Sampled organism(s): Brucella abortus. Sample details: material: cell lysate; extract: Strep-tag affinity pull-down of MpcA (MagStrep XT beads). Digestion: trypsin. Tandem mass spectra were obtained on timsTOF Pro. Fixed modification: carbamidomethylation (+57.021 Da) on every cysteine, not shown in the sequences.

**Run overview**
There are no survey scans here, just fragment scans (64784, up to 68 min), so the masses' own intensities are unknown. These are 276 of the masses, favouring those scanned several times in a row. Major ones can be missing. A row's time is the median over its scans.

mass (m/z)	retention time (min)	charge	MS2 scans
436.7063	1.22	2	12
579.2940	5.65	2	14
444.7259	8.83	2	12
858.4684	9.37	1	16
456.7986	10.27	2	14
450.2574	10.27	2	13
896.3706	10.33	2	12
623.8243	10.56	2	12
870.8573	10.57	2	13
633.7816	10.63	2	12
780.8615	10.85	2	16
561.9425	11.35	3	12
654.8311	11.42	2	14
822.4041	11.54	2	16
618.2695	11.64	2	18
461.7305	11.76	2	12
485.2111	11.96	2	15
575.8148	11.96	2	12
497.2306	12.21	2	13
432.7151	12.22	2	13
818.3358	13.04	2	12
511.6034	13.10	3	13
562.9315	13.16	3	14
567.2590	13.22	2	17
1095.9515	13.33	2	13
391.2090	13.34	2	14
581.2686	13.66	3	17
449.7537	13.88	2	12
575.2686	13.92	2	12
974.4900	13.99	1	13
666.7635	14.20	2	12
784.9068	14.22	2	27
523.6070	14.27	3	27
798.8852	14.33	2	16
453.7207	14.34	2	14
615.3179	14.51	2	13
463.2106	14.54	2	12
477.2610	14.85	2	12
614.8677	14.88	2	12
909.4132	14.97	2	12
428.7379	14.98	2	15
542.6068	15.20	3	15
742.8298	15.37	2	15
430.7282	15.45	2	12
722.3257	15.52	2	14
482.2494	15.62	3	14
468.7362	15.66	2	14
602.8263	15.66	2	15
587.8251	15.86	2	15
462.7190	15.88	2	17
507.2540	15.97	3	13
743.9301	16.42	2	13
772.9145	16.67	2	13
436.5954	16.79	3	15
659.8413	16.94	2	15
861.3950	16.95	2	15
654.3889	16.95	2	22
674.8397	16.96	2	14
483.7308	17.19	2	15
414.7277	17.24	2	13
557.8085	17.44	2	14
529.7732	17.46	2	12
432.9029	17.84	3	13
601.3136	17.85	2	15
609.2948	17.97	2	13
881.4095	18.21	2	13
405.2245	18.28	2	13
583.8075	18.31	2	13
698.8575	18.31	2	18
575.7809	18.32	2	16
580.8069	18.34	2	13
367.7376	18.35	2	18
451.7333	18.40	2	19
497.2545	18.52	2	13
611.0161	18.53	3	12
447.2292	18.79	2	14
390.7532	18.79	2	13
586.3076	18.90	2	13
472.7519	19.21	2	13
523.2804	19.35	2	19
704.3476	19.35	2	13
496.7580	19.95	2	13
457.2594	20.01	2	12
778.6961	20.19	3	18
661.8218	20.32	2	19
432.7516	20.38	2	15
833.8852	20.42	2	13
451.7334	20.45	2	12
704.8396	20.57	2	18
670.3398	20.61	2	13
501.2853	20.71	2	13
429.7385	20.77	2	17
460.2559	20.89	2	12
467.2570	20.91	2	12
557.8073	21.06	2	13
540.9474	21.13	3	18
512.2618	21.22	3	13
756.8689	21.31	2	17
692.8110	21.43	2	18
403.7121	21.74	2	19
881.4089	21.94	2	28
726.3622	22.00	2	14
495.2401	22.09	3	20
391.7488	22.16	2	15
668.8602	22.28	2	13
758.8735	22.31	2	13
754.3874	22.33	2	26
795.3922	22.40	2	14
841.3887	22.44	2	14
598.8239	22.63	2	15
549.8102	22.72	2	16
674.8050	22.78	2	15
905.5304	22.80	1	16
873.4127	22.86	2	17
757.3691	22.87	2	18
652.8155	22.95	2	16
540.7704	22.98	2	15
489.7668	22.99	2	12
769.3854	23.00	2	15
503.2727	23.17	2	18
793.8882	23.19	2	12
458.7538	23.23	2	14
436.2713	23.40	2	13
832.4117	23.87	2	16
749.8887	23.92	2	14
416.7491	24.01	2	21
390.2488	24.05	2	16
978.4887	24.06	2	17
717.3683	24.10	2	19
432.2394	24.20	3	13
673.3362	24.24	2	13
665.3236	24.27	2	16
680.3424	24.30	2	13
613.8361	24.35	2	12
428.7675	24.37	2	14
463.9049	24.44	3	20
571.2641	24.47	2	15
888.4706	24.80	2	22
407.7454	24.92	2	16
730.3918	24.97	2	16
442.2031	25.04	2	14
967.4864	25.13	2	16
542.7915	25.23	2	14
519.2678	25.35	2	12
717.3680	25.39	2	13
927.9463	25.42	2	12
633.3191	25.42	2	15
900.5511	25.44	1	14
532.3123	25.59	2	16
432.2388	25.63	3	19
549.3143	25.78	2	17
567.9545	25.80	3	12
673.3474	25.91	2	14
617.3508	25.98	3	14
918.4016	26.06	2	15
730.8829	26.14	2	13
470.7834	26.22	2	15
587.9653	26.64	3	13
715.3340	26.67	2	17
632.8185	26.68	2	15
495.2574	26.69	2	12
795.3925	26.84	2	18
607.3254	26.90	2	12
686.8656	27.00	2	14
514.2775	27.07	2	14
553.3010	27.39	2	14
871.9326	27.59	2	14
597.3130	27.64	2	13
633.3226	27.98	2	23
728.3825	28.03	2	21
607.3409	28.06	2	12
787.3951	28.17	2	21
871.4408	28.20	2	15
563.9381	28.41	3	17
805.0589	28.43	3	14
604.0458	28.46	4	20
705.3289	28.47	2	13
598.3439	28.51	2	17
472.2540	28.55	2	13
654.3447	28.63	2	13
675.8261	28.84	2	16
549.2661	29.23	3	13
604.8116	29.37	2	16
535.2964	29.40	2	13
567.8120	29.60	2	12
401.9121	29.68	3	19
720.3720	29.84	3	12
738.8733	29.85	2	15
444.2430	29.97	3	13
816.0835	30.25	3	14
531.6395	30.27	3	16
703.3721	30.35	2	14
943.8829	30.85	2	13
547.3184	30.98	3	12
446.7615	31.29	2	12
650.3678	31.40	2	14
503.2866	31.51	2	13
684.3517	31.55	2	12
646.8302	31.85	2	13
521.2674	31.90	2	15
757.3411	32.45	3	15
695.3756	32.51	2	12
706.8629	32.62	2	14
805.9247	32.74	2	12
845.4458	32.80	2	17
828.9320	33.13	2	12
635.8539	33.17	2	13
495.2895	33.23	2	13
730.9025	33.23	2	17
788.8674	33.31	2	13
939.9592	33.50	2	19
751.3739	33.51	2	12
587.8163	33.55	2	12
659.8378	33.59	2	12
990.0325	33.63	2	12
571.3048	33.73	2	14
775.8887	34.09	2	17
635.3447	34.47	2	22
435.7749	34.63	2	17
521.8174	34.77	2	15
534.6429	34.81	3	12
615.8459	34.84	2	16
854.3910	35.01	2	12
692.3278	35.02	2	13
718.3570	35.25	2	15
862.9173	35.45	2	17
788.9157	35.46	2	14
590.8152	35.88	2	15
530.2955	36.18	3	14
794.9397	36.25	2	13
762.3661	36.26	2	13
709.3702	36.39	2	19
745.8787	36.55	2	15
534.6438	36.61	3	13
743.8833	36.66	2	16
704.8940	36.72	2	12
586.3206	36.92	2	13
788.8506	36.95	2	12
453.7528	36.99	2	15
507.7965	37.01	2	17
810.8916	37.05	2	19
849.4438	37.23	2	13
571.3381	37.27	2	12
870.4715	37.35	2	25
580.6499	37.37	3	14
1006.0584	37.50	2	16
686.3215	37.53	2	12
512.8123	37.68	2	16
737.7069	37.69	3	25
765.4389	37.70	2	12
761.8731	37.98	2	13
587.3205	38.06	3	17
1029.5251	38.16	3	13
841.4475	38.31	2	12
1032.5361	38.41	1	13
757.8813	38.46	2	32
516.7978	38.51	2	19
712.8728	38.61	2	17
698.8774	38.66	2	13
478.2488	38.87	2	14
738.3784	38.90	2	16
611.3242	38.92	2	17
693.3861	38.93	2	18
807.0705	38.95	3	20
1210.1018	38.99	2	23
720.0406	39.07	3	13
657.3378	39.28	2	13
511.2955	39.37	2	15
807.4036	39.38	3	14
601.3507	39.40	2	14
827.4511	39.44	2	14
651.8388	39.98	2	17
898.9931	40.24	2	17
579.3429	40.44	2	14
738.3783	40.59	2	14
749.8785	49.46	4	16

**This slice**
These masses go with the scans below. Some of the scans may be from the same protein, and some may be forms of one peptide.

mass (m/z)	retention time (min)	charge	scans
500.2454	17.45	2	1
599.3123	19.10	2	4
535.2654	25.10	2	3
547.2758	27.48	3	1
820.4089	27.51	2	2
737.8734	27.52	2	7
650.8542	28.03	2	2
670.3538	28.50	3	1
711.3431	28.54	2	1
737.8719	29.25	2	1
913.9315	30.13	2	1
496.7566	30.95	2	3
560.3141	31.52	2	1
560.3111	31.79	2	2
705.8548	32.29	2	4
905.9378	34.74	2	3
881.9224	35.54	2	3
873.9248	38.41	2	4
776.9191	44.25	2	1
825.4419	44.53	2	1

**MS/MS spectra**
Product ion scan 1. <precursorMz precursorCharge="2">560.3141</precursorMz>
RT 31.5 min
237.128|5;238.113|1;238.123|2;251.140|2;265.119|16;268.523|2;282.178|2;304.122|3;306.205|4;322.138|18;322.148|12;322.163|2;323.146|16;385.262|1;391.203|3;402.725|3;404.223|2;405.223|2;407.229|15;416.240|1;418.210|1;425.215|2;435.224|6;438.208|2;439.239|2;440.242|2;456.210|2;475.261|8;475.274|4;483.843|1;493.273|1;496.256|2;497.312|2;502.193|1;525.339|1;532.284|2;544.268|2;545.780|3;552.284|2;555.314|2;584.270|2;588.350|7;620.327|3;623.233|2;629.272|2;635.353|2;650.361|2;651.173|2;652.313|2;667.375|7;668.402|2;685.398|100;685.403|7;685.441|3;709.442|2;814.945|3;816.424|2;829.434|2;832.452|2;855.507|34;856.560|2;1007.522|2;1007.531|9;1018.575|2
Peak annotations:
404.223: y4
475.261: y5 +A
588.350: y6 +I
685.398: y7 +P
855.507: y9 +GL
1018.575: y10 +Y
265.119: b2 +TY
322.138: b3 +G
435.224: b4 +L
532.284: b5 +P
237.128: a2
407.229: a4
Best candidate: TYGLPIAASAR
Probability: 99%
Protein: Putative binding protein BruAb2_0484 (BruAb2_0484, Q578M8)

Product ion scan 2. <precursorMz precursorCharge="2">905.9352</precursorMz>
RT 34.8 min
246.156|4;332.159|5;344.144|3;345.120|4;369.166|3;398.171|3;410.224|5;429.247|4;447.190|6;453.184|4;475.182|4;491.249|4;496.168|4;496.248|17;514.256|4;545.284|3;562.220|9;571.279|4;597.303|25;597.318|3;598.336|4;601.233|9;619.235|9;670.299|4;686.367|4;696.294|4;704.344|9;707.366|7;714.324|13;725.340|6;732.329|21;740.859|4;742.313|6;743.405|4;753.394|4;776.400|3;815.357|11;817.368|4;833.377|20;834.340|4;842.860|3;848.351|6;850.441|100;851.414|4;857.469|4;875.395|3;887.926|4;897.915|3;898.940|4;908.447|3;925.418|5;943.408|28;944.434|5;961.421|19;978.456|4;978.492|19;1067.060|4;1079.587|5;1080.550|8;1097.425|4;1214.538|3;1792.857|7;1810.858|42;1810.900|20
Peak annotations:
246.156: y2 +AR
496.248: y4 +SY
597.303: y5 +T
753.394: y7 +GV
850.441: y8 +P
978.492: y9 +Q
332.159: b3 +SMI
447.190: b4 +D
562.220: b5 +D
619.235: b6 +G
732.329: b7 +L
833.377: b8 +T
961.421: b9 +Q
601.233: b6-H2O
714.324: b7-H2O
815.357: b8-H2O
943.408: b9-H2O
1810.858: parent
344.144: int IDD
475.182: int MIDD
Best candidate: SMIDDGLTQPGVTSYAR
Probability: 99%
Protein: Putative binding protein BruAb2_0484 (BruAb2_0484, Q578M8)

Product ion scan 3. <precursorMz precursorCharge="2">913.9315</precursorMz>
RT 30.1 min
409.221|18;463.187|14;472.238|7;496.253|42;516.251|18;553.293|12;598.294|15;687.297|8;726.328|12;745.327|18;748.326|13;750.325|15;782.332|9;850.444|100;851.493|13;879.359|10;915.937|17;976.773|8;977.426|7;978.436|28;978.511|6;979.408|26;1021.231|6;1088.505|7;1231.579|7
Relative to scan 2, this peptide measures about 15.99 Da heavier. Recurring here: scan 2's y4, y8 and y9. Shifted by that mass: scan 2's b4 to 463.187, b7 to 748.326, b9 to 977.426.
Peak annotations:
409.221: y3 +YAR
496.253: y4 +S
850.444: y8
978.511: y9 +Q
463.187: b4
748.326: b7 +DGL
977.426: b9 +TQ
Best candidate: SM[Oxidation]IDDGLTQPGVTSYAR
Probability: 90%
Protein: Putative binding protein BruAb2_0484 (BruAb2_0484, Q578M8)

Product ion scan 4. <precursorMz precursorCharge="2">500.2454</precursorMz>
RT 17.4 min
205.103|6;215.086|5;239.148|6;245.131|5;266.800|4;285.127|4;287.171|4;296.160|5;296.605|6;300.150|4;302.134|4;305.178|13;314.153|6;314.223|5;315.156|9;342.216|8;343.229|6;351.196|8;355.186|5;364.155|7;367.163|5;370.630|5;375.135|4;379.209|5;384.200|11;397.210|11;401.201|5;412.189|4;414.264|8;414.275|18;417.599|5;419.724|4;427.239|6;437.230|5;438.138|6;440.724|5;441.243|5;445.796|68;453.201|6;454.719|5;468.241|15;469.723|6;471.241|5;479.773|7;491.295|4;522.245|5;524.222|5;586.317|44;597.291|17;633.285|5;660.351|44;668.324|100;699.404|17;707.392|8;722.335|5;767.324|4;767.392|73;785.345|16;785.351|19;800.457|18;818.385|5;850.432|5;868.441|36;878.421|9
Peak annotations:
305.178: y3 +SAK
468.241: y4 +Y
597.291: y5 +E
668.324: y6 +A
767.392: y7 +V
384.200: y7++
868.441: y8 +T
287.171: y3-H2O
850.432: y8-H2O
215.086: b2-H2O
314.153: b3-H2O
205.103: a2
401.201: int TVAE
Best candidate: MTVAEYSAK
Probability: 99%
Protein: Putative binding protein BruAb2_0484 (BruAb2_0484, Q578M8)

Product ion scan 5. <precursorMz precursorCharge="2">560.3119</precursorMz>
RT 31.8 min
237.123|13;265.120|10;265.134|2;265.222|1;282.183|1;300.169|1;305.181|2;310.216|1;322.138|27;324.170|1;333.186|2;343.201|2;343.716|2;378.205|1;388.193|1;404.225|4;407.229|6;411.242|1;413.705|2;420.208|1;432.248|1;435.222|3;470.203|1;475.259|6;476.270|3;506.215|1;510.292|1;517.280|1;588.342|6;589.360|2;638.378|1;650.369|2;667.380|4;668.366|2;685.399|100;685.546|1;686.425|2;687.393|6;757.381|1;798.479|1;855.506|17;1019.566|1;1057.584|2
The same precursor as scan 1 and at about the same time. The peaks in common include scan 1's b2, b3, b4, y4, y5, y6, y7 and y9.
Peak annotations:
333.186: y3 +SAR
404.225: y4 +A
475.259: y5 +A
588.342: y6 +I
685.399: y7 +P
343.201: y7++
798.479: y8 +L
855.506: y9 +G
265.120: b2 +TY
322.138: b3 +G
435.222: b4 +L
667.380: y7-H2O
668.366: y7-NH3
237.123: a2
407.229: a4
Best candidate: TYGLPIAASAR
Probability: 99%
Protein: Putative binding protein BruAb2_0484 (BruAb2_0484, Q578M8)

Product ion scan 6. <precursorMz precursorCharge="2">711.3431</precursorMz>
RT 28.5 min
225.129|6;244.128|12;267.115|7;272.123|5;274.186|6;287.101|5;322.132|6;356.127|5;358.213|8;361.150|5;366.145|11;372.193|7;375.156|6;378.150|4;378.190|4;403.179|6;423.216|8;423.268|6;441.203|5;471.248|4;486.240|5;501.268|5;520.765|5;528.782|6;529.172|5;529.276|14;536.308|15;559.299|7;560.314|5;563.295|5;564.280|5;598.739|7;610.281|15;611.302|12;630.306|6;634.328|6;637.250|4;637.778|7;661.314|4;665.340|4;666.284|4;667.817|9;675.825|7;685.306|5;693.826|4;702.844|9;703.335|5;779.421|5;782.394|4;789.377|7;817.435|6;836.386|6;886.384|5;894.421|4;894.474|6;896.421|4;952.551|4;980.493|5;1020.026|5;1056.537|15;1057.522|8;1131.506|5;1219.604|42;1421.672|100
Peak annotations:
423.216: y3 +FEK
536.308: y4 +L
779.421: y6 +KD
1056.537: y8 +YN
528.782: y8++
1219.604: y9 +Y
675.825: y10++ +M
366.145: b3 +AMY
886.384: b7
1421.672: parent
Best candidate: AMYYNKDLFEK
Probability: 99%
Protein: Putative binding protein BruAb2_0484 (BruAb2_0484, Q578M8)

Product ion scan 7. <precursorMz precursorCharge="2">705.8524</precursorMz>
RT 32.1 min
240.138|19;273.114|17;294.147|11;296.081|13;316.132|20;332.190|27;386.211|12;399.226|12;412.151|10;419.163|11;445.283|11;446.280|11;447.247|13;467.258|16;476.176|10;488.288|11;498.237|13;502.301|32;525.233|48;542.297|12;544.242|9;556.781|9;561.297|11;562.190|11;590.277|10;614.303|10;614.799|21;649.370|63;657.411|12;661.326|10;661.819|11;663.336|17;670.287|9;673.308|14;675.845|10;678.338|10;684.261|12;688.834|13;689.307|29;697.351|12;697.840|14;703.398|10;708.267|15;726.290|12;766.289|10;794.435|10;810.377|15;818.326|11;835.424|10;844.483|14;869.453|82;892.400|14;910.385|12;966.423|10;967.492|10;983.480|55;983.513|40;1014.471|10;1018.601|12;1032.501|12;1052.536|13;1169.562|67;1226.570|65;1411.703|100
Peak annotations:
332.190: y3 +QGK
445.283: y4 +L
502.301: y5 +G
649.370: y6 +F
869.453: y8 +YG
983.480: y9 +N
556.781: y10++ +E
1169.562: y11 +G
1226.570: y12 +G
966.423: b10
661.326: y13-H2O++
661.819: y13-NH3++
525.233: b6-NH3
892.400: b9-NH3
697.351: parent-NH3++
Best candidate: ALGGENYGFGLQGK
Probability: 99%
Protein: Putative binding protein BruAb2_0484 (BruAb2_0484, Q578M8)

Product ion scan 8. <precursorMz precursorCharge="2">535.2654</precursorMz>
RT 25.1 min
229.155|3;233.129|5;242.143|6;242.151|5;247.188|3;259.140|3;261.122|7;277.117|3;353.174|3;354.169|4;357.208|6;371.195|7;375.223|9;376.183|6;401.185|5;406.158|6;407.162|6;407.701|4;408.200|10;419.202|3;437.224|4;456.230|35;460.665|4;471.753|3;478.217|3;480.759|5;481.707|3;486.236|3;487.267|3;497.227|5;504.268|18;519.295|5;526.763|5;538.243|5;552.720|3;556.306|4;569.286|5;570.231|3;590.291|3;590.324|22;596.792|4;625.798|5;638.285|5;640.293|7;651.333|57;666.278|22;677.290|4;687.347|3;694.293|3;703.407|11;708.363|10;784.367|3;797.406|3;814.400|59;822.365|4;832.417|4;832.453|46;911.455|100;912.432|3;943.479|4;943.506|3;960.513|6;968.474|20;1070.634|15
Peak annotations:
375.223: y3 +EVK
504.268: y4 +E
651.333: y5 +F
814.400: y6 +Y
407.701: y6++
911.455: y7 +P
456.230: y7++
968.474: y8 +G
229.155: y2-NH3
401.185: b4-H2O
677.290: b6-H2O
233.129: int PY-CO
261.122: int PY
277.117: int FE
666.278: int PYFEE
Best candidate: TGPYFEEVK
Probability: 99%
Protein: Putative binding protein BruAb2_0484 (BruAb2_0484, Q578M8)

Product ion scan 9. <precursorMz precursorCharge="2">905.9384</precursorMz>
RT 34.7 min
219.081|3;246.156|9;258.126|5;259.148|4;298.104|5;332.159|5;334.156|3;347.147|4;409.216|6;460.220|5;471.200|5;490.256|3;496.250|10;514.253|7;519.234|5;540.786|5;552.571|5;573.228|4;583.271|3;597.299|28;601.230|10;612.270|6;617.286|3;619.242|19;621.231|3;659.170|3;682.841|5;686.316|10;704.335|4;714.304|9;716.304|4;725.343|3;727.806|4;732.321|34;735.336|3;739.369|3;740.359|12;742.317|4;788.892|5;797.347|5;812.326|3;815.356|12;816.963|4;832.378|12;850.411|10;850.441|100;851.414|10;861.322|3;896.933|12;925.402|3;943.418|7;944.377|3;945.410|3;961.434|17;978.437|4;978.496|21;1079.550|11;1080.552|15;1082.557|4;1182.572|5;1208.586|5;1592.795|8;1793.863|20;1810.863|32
The same precursor as scan 2 and at about the same time. Recurring here: that scan's b6, b7, b9, y2, y4, y5, y8 and y9.
Peak annotations:
246.156: y2 +AR
409.216: y3 +Y
496.250: y4 +S
597.299: y5 +T
850.441: y8 +PGV
978.496: y9 +Q
1079.550: y10 +T
682.841: y13++ +DGL
740.359: y14++ +D
1592.795: y15 +I
219.081: b2 +SM
332.159: b3 +I
619.242: b6 +DDG
732.321: b7 +L
961.434: b9 +TQ
601.230: b6-H2O
714.304: b7-H2O
815.356: b8-H2O
943.418: b9-H2O
896.933: parent-H2O++
1810.863: parent
Best candidate: SMIDDGLTQPGVTSYAR
Probability: 99%
Protein: Putative binding protein BruAb2_0484 (BruAb2_0484, Q578M8)

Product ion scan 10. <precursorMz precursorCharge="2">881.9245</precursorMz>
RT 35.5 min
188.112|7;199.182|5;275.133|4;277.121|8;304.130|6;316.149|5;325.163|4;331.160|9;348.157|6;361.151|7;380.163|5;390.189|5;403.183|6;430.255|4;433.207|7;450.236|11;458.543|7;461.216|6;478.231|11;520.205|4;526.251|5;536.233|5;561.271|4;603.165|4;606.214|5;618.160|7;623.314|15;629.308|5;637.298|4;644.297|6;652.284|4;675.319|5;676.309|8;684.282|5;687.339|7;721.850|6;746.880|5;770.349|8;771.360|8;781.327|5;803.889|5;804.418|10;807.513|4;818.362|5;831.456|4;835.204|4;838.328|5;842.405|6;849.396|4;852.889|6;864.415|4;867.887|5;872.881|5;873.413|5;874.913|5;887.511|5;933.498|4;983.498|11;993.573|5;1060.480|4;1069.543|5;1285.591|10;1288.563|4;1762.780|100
Peak annotations:
623.314: y5
770.349: y6 +M[Oxidation]
1069.543: y9 +SVI
1285.591: y11 +TD
478.231: b5
781.327: b8 +TDS
331.160: y3-NH3
304.130: b3-H2O
361.151: b4-H2O
561.271: b6-H2O
450.236: a5
873.413: parent-NH3++
Best candidate: GTYGVTDSVIM[Oxidation]FQNSK
Probability: 90%
Protein: Putative binding protein BruAb2_0484 (BruAb2_0484, Q578M8)

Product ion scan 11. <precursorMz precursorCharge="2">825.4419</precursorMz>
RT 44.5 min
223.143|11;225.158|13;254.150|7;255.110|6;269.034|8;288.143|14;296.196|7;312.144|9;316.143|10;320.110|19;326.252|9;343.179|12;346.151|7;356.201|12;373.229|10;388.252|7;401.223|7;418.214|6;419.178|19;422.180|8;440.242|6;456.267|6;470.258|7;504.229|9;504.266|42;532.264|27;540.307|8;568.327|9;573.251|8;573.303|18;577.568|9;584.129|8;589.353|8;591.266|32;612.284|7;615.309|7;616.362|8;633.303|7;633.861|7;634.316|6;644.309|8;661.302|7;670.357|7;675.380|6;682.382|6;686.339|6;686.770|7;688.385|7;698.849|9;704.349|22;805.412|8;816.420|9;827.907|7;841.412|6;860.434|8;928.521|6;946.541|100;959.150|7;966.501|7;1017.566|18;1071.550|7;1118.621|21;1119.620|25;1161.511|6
Peak annotations:
388.252: y3 +QIK
946.541: y8
1017.566: y9 +A
1118.621: y10 +T
616.362: y11++ +I
288.143: b3 +VGM
419.178: b4 +M
532.264: b5 +I
633.303: b6 +T
704.349: b7 +A
928.521: y8-H2O
615.309: b6-H2O
686.339: b7-H2O
504.266: a5
816.420: parent-H2O++
320.110: int GMM
1119.620: y10 iso1
Best candidate: VGMMITAPFLSNQIK
Probability: 90%
Protein: Putative binding protein BruAb2_0484 (BruAb2_0484, Q578M8)

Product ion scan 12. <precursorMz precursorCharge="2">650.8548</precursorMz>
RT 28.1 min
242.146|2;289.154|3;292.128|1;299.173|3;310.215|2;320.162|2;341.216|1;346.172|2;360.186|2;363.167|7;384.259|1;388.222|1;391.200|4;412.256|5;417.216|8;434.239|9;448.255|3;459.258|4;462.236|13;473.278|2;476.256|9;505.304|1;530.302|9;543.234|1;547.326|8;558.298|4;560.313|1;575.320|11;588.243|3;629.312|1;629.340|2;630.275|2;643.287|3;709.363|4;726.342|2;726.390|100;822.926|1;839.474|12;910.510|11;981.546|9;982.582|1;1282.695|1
Peak annotations:
558.298: y6
629.340: y7 +A
726.390: y8 +P
839.474: y9 +I
910.510: y10 +A
981.546: y11 +A
320.162: b3 +YGV
391.200: b4 +A
462.236: b5 +A
575.320: b6 +I
709.363: y8-NH3
560.313: y13-H2O++
434.239: a5
547.326: a6
299.173: int GVAA
Best candidate: YGVAAIPAGPTGAR
Probability: 90%
Protein: Putative binding protein BruAb2_0484 (BruAb2_0484, Q578M8)

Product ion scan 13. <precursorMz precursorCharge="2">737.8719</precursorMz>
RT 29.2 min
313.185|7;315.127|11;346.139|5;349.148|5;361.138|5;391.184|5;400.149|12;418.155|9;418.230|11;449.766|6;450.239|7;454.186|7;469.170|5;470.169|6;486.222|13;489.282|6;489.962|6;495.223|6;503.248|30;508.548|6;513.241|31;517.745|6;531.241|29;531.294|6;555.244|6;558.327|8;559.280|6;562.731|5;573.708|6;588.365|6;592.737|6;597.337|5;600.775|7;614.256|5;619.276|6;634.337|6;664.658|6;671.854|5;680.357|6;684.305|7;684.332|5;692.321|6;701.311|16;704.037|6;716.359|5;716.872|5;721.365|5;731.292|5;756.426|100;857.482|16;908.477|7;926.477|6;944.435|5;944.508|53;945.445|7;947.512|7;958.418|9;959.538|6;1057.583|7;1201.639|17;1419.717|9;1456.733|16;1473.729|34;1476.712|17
Peak annotations:
418.230: y4
756.426: y8
857.482: y9 +T
944.508: y10 +S
1057.583: y11 +L
1201.639: y13 +SG
680.357: y15++ +GT
361.138: b4
418.155: b5 +G
531.241: b6 +L
944.435: b11
926.477: y10-H2O
671.854: y15-NH3++
400.149: b5-H2O
701.311: b8-H2O
503.248: a6
Best candidate: DGTSGLSTPGALEAAK
Probability: 99%
Protein: Putative binding protein BruAb2_0484 (BruAb2_0484, Q578M8)

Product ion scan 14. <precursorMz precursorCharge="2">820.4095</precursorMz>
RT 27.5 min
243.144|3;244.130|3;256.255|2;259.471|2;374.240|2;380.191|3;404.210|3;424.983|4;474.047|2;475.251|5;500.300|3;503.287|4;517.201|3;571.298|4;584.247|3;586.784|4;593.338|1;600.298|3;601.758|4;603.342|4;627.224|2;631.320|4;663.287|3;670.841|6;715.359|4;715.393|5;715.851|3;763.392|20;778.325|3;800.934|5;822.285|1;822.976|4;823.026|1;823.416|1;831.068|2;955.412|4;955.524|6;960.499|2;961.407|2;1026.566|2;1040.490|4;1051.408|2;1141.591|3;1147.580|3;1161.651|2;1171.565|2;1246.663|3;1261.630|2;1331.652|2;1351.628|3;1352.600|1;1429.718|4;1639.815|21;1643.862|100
Peak annotations:
404.210: y4
475.251: y5 +A
603.342: y6 +K
960.499: y9 +DEL
1331.652: y12 +ANW
763.392: y14++ +PP
380.191: b4
1351.628: b12
663.287: b6-NH3
778.325: b7-NH3
Best candidate: NPPANWDELKADAAK
Probability: 99%
Protein: Putative binding protein BruAb2_0484 (BruAb2_0484, Q578M8)

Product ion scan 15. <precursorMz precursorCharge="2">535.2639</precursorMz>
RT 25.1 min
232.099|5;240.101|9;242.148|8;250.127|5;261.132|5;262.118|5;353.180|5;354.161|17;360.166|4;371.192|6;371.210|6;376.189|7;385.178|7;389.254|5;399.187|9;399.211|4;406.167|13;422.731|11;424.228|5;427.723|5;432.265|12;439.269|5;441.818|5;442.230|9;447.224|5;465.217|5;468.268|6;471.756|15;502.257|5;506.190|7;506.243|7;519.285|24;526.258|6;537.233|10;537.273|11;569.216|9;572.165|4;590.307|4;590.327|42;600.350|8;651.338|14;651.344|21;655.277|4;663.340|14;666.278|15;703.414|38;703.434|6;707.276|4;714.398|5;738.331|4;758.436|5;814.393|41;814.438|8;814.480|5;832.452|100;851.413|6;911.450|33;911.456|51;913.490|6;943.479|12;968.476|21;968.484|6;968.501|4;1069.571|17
The same precursor as scan 8 and at about the same time. The peaks in common include that scan's y5, y6, y7 and y8.
Peak annotations:
651.338: y5
814.393: y6 +Y
911.450: y7 +P
968.476: y8 +G
399.187: y6-NH3++
447.224: y7-H2O++
526.258: parent-H2O++
Best candidate: TGPYFEEVK
Probability: 99%
Protein: Putative binding protein BruAb2_0484 (BruAb2_0484, Q578M8)

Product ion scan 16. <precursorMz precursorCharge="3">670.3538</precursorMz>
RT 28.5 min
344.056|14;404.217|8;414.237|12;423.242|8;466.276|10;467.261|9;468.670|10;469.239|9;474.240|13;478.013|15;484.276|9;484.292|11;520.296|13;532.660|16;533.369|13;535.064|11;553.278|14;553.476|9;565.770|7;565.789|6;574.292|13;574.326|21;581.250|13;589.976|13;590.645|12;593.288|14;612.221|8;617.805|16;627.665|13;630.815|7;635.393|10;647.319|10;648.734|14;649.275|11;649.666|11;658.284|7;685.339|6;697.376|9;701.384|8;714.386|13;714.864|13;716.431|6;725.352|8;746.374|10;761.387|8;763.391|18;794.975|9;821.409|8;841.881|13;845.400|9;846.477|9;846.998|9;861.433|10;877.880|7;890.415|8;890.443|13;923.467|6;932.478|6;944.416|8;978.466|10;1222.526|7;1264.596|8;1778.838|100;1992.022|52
Peak annotations:
404.217: y4
716.431: y7 +LKA
423.242: y8++ +E
630.815: y11++ +NWD
714.864: y13++ +PA
763.391: y14++ +P
589.976: y16+++ +KN
484.292: b5
647.319: b12++
414.237: y8-H2O++
466.276: b5-H2O
467.261: b5-NH3
923.467: b18-NH3++
Best candidate: AGIKNPPANWDELKADAAK
Probability: 90%
Protein: Putative binding protein BruAb2_0484 (BruAb2_0484, Q578M8)

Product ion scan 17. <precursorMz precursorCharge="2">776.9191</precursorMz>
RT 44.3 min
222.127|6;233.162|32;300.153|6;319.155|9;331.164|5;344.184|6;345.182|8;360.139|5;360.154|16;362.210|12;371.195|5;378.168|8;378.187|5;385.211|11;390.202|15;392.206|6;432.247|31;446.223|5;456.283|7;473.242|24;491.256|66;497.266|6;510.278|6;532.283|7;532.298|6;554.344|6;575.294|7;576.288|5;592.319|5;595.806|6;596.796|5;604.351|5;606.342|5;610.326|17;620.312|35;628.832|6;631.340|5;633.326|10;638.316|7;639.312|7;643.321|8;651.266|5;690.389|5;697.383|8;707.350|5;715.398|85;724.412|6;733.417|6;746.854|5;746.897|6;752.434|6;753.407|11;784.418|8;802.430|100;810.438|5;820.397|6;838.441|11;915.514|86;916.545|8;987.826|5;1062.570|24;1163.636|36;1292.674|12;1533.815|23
Peak annotations:
319.155: y3 +DGK
432.247: y4 +L
715.398: y7 +PSV
802.430: y8 +S
915.514: y9 +L
1062.570: y10 +F
1163.636: y11 +T
1292.674: y12 +E
390.202: b3 +FIE
491.256: b4 +T
638.316: b5 +F
838.441: b7 +LS
697.383: y7-H2O
784.418: y8-H2O
473.242: b4-H2O
620.312: b5-H2O
233.162: a2
362.210: a3
610.326: a5
810.438: a7
344.184: int IET
360.154: int ETF-H2O
371.195: int SPSV
378.168: int ETF
385.211: int LSPS
Best candidate: FIETFLSPSVLDGK
Probability: 99%
Protein: Putative binding protein BruAb2_0484 (BruAb2_0484, Q578M8)

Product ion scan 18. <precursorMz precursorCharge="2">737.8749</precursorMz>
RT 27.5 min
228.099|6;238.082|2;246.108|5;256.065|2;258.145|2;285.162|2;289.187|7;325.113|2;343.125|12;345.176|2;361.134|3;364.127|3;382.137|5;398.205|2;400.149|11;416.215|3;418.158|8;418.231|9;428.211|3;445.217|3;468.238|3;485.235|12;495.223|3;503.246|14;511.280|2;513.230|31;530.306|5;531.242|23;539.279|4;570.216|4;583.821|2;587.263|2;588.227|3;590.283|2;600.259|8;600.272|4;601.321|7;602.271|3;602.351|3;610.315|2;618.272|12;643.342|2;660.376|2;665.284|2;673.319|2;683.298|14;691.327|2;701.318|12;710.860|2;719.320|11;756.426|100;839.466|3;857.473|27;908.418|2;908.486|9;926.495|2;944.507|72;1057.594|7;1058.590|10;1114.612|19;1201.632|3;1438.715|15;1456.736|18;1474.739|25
The same precursor as scan 13, but 2 min earlier. Recurring here: that scan's b4, b5, b6, y4, y8, y9, y10 and y11.
Peak annotations:
289.187: y3 +AAK
418.231: y4 +E
602.351: y6 +AL
756.426: y8 +PG
857.473: y9 +T
944.507: y10 +S
1057.594: y11 +L
1114.612: y12 +G
601.321: y13++ +S
361.134: b4
418.158: b5 +G
531.242: b6 +L
618.272: b7 +S
719.320: b8 +T
839.466: y9-H2O
926.495: y10-H2O
643.342: y14-NH3++
343.125: b4-H2O
400.149: b5-H2O
513.230: b6-H2O
600.259: b7-H2O
701.318: b8-H2O
246.108: a3
503.246: a6
691.327: a8
1474.739: parent
258.145: int SGL
345.176: int SGLS
Best candidate: DGTSGLSTPGALEAAK
Probability: 99%
Protein: Putative binding protein BruAb2_0484 (BruAb2_0484, Q578M8)

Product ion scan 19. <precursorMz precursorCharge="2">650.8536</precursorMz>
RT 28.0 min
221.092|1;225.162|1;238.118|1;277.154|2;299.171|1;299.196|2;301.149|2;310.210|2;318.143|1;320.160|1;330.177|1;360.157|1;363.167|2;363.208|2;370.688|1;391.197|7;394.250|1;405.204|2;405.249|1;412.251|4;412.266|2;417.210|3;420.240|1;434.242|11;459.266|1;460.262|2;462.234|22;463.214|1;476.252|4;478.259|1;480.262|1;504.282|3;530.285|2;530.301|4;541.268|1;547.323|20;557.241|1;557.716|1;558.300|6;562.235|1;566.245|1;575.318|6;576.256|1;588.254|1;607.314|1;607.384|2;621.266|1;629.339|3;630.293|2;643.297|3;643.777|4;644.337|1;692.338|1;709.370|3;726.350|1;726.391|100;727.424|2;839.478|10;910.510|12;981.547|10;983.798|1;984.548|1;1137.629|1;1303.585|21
The same precursor as scan 12 and at about the same time. Shared peaks include scan 12's b5, b6, y6, y7, y8, y9, y10 and y11.
Peak annotations:
558.300: y6
629.339: y7 +A
726.391: y8 +P
839.478: y9 +I
420.240: y9++
910.510: y10 +A
981.547: y11 +A
1137.629: y13 +GV
221.092: b2 +YG
320.160: b3 +V
391.197: b4 +A
462.234: b5 +A
575.318: b6 +I
541.268: y6-NH3
434.242: a5
547.323: a6
299.171: int GVAA
Best candidate: YGVAAIPAGPTGAR
Probability: 99%
Protein: Putative binding protein BruAb2_0484 (BruAb2_0484, Q578M8)

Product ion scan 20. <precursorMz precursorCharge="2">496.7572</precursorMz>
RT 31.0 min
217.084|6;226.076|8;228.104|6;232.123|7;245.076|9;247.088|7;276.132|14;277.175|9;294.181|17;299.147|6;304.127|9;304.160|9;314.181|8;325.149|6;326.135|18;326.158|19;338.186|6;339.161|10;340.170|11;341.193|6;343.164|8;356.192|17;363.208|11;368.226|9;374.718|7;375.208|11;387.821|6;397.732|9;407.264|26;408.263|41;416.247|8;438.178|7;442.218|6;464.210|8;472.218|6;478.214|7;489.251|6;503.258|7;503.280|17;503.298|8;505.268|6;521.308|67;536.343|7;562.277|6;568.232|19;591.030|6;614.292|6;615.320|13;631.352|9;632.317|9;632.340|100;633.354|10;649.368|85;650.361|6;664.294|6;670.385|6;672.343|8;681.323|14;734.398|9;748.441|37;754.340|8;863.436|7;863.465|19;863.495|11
Peak annotations:
294.181: y2 +FK
407.264: y3 +L
521.308: y4 +N
649.368: y5 +Q
748.441: y6 +V
374.718: y6++
863.465: y7 +D
245.076: b2 +ED
503.298: y4-H2O
632.340: y5-NH3
326.135: b3-H2O
568.232: b5-H2O
681.323: b6-H2O
217.084: a2
343.164: int DVQ
356.192: int QNL
503.258: int QNLF
Best candidate: EDVQNLFK
Probability: 99%
Protein: Putative binding protein BruAb2_0484 (BruAb2_0484, Q578M8)

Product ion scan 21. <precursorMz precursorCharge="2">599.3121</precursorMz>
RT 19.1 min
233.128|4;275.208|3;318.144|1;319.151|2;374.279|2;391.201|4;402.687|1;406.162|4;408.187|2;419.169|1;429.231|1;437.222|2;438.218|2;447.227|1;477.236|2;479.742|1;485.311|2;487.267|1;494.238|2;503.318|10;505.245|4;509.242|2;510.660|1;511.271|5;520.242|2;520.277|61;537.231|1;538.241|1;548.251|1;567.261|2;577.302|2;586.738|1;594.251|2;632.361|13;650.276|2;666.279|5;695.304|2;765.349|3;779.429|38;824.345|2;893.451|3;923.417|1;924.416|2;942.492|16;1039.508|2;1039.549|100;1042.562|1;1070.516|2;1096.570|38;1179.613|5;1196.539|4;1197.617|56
Against scan 8, this peptide measures about 128.09 Da heavier. Shifted by that mass: scan 8's y3 to 503.318 (y4 here), y4 to 632.361 (y5 here), y5 to 779.429 (y6 here), y6 to 942.492 (y7 here), y7 to 1039.549 (y8 here).
Peak annotations:
275.208: y2 +KK
374.279: y3 +V
503.318: y4 +E
632.361: y5 +E
779.429: y6 +F
942.492: y7 +Y
1039.549: y8 +P
520.277: y8++
1096.570: y9 +G
695.304: b6
824.345: b7 +E
923.417: b8 +V
485.311: y4-H2O
511.271: y8-H2O++
548.251: b5-H2O
1197.617: parent
318.144: int GPY
406.162: int FEE
537.231: int PYFE
666.279: int PYFEE
765.349: int PYFEEV
Best candidate: TGPYFEEVKK
Probability: 99%
Protein: Putative binding protein BruAb2_0484 (BruAb2_0484, Q578M8)

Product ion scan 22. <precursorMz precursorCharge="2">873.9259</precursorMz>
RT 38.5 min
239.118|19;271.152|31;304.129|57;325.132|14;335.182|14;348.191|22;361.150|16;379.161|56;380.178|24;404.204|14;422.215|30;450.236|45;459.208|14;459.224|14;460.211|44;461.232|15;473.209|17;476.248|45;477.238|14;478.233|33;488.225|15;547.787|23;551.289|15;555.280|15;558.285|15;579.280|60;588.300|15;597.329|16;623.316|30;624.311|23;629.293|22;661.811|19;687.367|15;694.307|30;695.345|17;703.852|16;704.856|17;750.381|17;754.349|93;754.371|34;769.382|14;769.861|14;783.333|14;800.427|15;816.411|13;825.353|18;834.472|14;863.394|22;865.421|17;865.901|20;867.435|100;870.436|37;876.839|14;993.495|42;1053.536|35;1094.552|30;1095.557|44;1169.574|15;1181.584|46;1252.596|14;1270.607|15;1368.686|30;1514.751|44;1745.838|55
Compared with scan 10, this peptide measures about 16.00 Da lighter. Recurring here: scan 10's b5 and y5. Moved by the same mass: that scan's y6 to 754.349, y9 to 1053.536.
Peak annotations:
348.191: y3 +NSK
476.248: y4 +Q
623.316: y5 +F
754.349: y6 +M
867.435: y7 +I
1053.536: y9 +SV
1368.686: y12 +VTD
379.161: b4
478.233: b5 +V
579.280: b6 +T
694.307: b7 +D
993.495: b10 +SVI
459.224: y4-NH3
1252.596: y11-NH3
704.856: y13-NH3++
304.129: b3-H2O
361.150: b4-H2O
460.211: b5-H2O
450.236: a5
865.421: parent-NH3++
Best candidate: GTYGVTDSVIMFQNSK
Probability: 99%
Protein: Putative binding protein BruAb2_0484 (BruAb2_0484, Q578M8)

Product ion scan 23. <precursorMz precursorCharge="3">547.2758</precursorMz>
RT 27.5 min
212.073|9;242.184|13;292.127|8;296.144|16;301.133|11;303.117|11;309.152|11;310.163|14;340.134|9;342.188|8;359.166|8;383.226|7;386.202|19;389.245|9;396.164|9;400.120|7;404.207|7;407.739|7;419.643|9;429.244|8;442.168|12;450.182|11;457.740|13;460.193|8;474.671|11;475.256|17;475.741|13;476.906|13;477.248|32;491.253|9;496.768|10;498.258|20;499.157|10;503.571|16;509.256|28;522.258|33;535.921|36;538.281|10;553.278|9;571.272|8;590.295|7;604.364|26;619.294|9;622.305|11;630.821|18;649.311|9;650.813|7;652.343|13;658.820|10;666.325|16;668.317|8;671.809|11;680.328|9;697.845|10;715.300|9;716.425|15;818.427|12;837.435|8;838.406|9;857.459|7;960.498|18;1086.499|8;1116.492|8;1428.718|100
Same neutral mass as scan 14, in a different charge state and at about the same time. Shared peaks include scan 14's y4, y5 and y9.
Peak annotations:
404.207: y4
475.256: y5 +A
716.425: y7 +LK
960.498: y9 +DE
630.821: y11++ +NW
666.325: y12++ +A
1428.718: y13 +P
476.906: y13+++
509.256: y14+++ +P
309.152: b3 +NPP
680.328: b6 +ANW
386.202: y4-H2O
622.305: y11-NH3++
292.127: b3-NH3
Best candidate: NPPANWDELKADAAK
Probability: 99%
Protein: Putative binding protein BruAb2_0484 (BruAb2_0484, Q578M8)

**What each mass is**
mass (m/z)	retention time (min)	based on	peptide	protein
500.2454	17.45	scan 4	MTVAEYSAK	BruAb2_0484
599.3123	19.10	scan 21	TGPYFEEVKK	BruAb2_0484
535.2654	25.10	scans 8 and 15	TGPYFEEVK	BruAb2_0484
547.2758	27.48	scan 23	NPPANWDELKADAAK	BruAb2_0484
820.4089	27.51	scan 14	NPPANWDELKADAAK	BruAb2_0484
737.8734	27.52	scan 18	DGTSGLSTPGALEAAK	BruAb2_0484
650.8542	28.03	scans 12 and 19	YGVAAIPAGPTGAR	BruAb2_0484
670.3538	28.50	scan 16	AGIKNPPANWDELKADAAK	BruAb2_0484
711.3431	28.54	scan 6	AMYYNKDLFEK	BruAb2_0484
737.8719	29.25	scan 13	DGTSGLSTPGALEAAK	BruAb2_0484
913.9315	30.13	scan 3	SM[Oxidation]IDDGLTQPGVTSYAR	BruAb2_0484
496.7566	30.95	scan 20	EDVQNLFK	BruAb2_0484
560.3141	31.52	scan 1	TYGLPIAASAR	BruAb2_0484
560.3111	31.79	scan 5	TYGLPIAASAR	BruAb2_0484
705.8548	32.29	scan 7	ALGGENYGFGLQGK	BruAb2_0484
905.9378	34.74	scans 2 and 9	SMIDDGLTQPGVTSYAR	BruAb2_0484
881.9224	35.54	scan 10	GTYGVTDSVIM[Oxidation]FQNSK	BruAb2_0484
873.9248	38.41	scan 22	GTYGVTDSVIMFQNSK	BruAb2_0484
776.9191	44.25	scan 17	FIETFLSPSVLDGK	BruAb2_0484
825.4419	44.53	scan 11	VGMMITAPFLSNQIK	BruAb2_0484

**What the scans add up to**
- Scans 1, 2, 3, 4, 5, 6, 7, 8, 9, 10, 11, 12, 13, 14, 15, 16, 17, 18, 19, 20, 21, 22 and 23: 15 peptides of Putative binding protein BruAb2_0484 (BruAb2_0484, Q578M8). These scans cover residues 30-48, 117-171, 174-187, 210-225, 229-253, 257-271 and 279-308 of its 411 residues.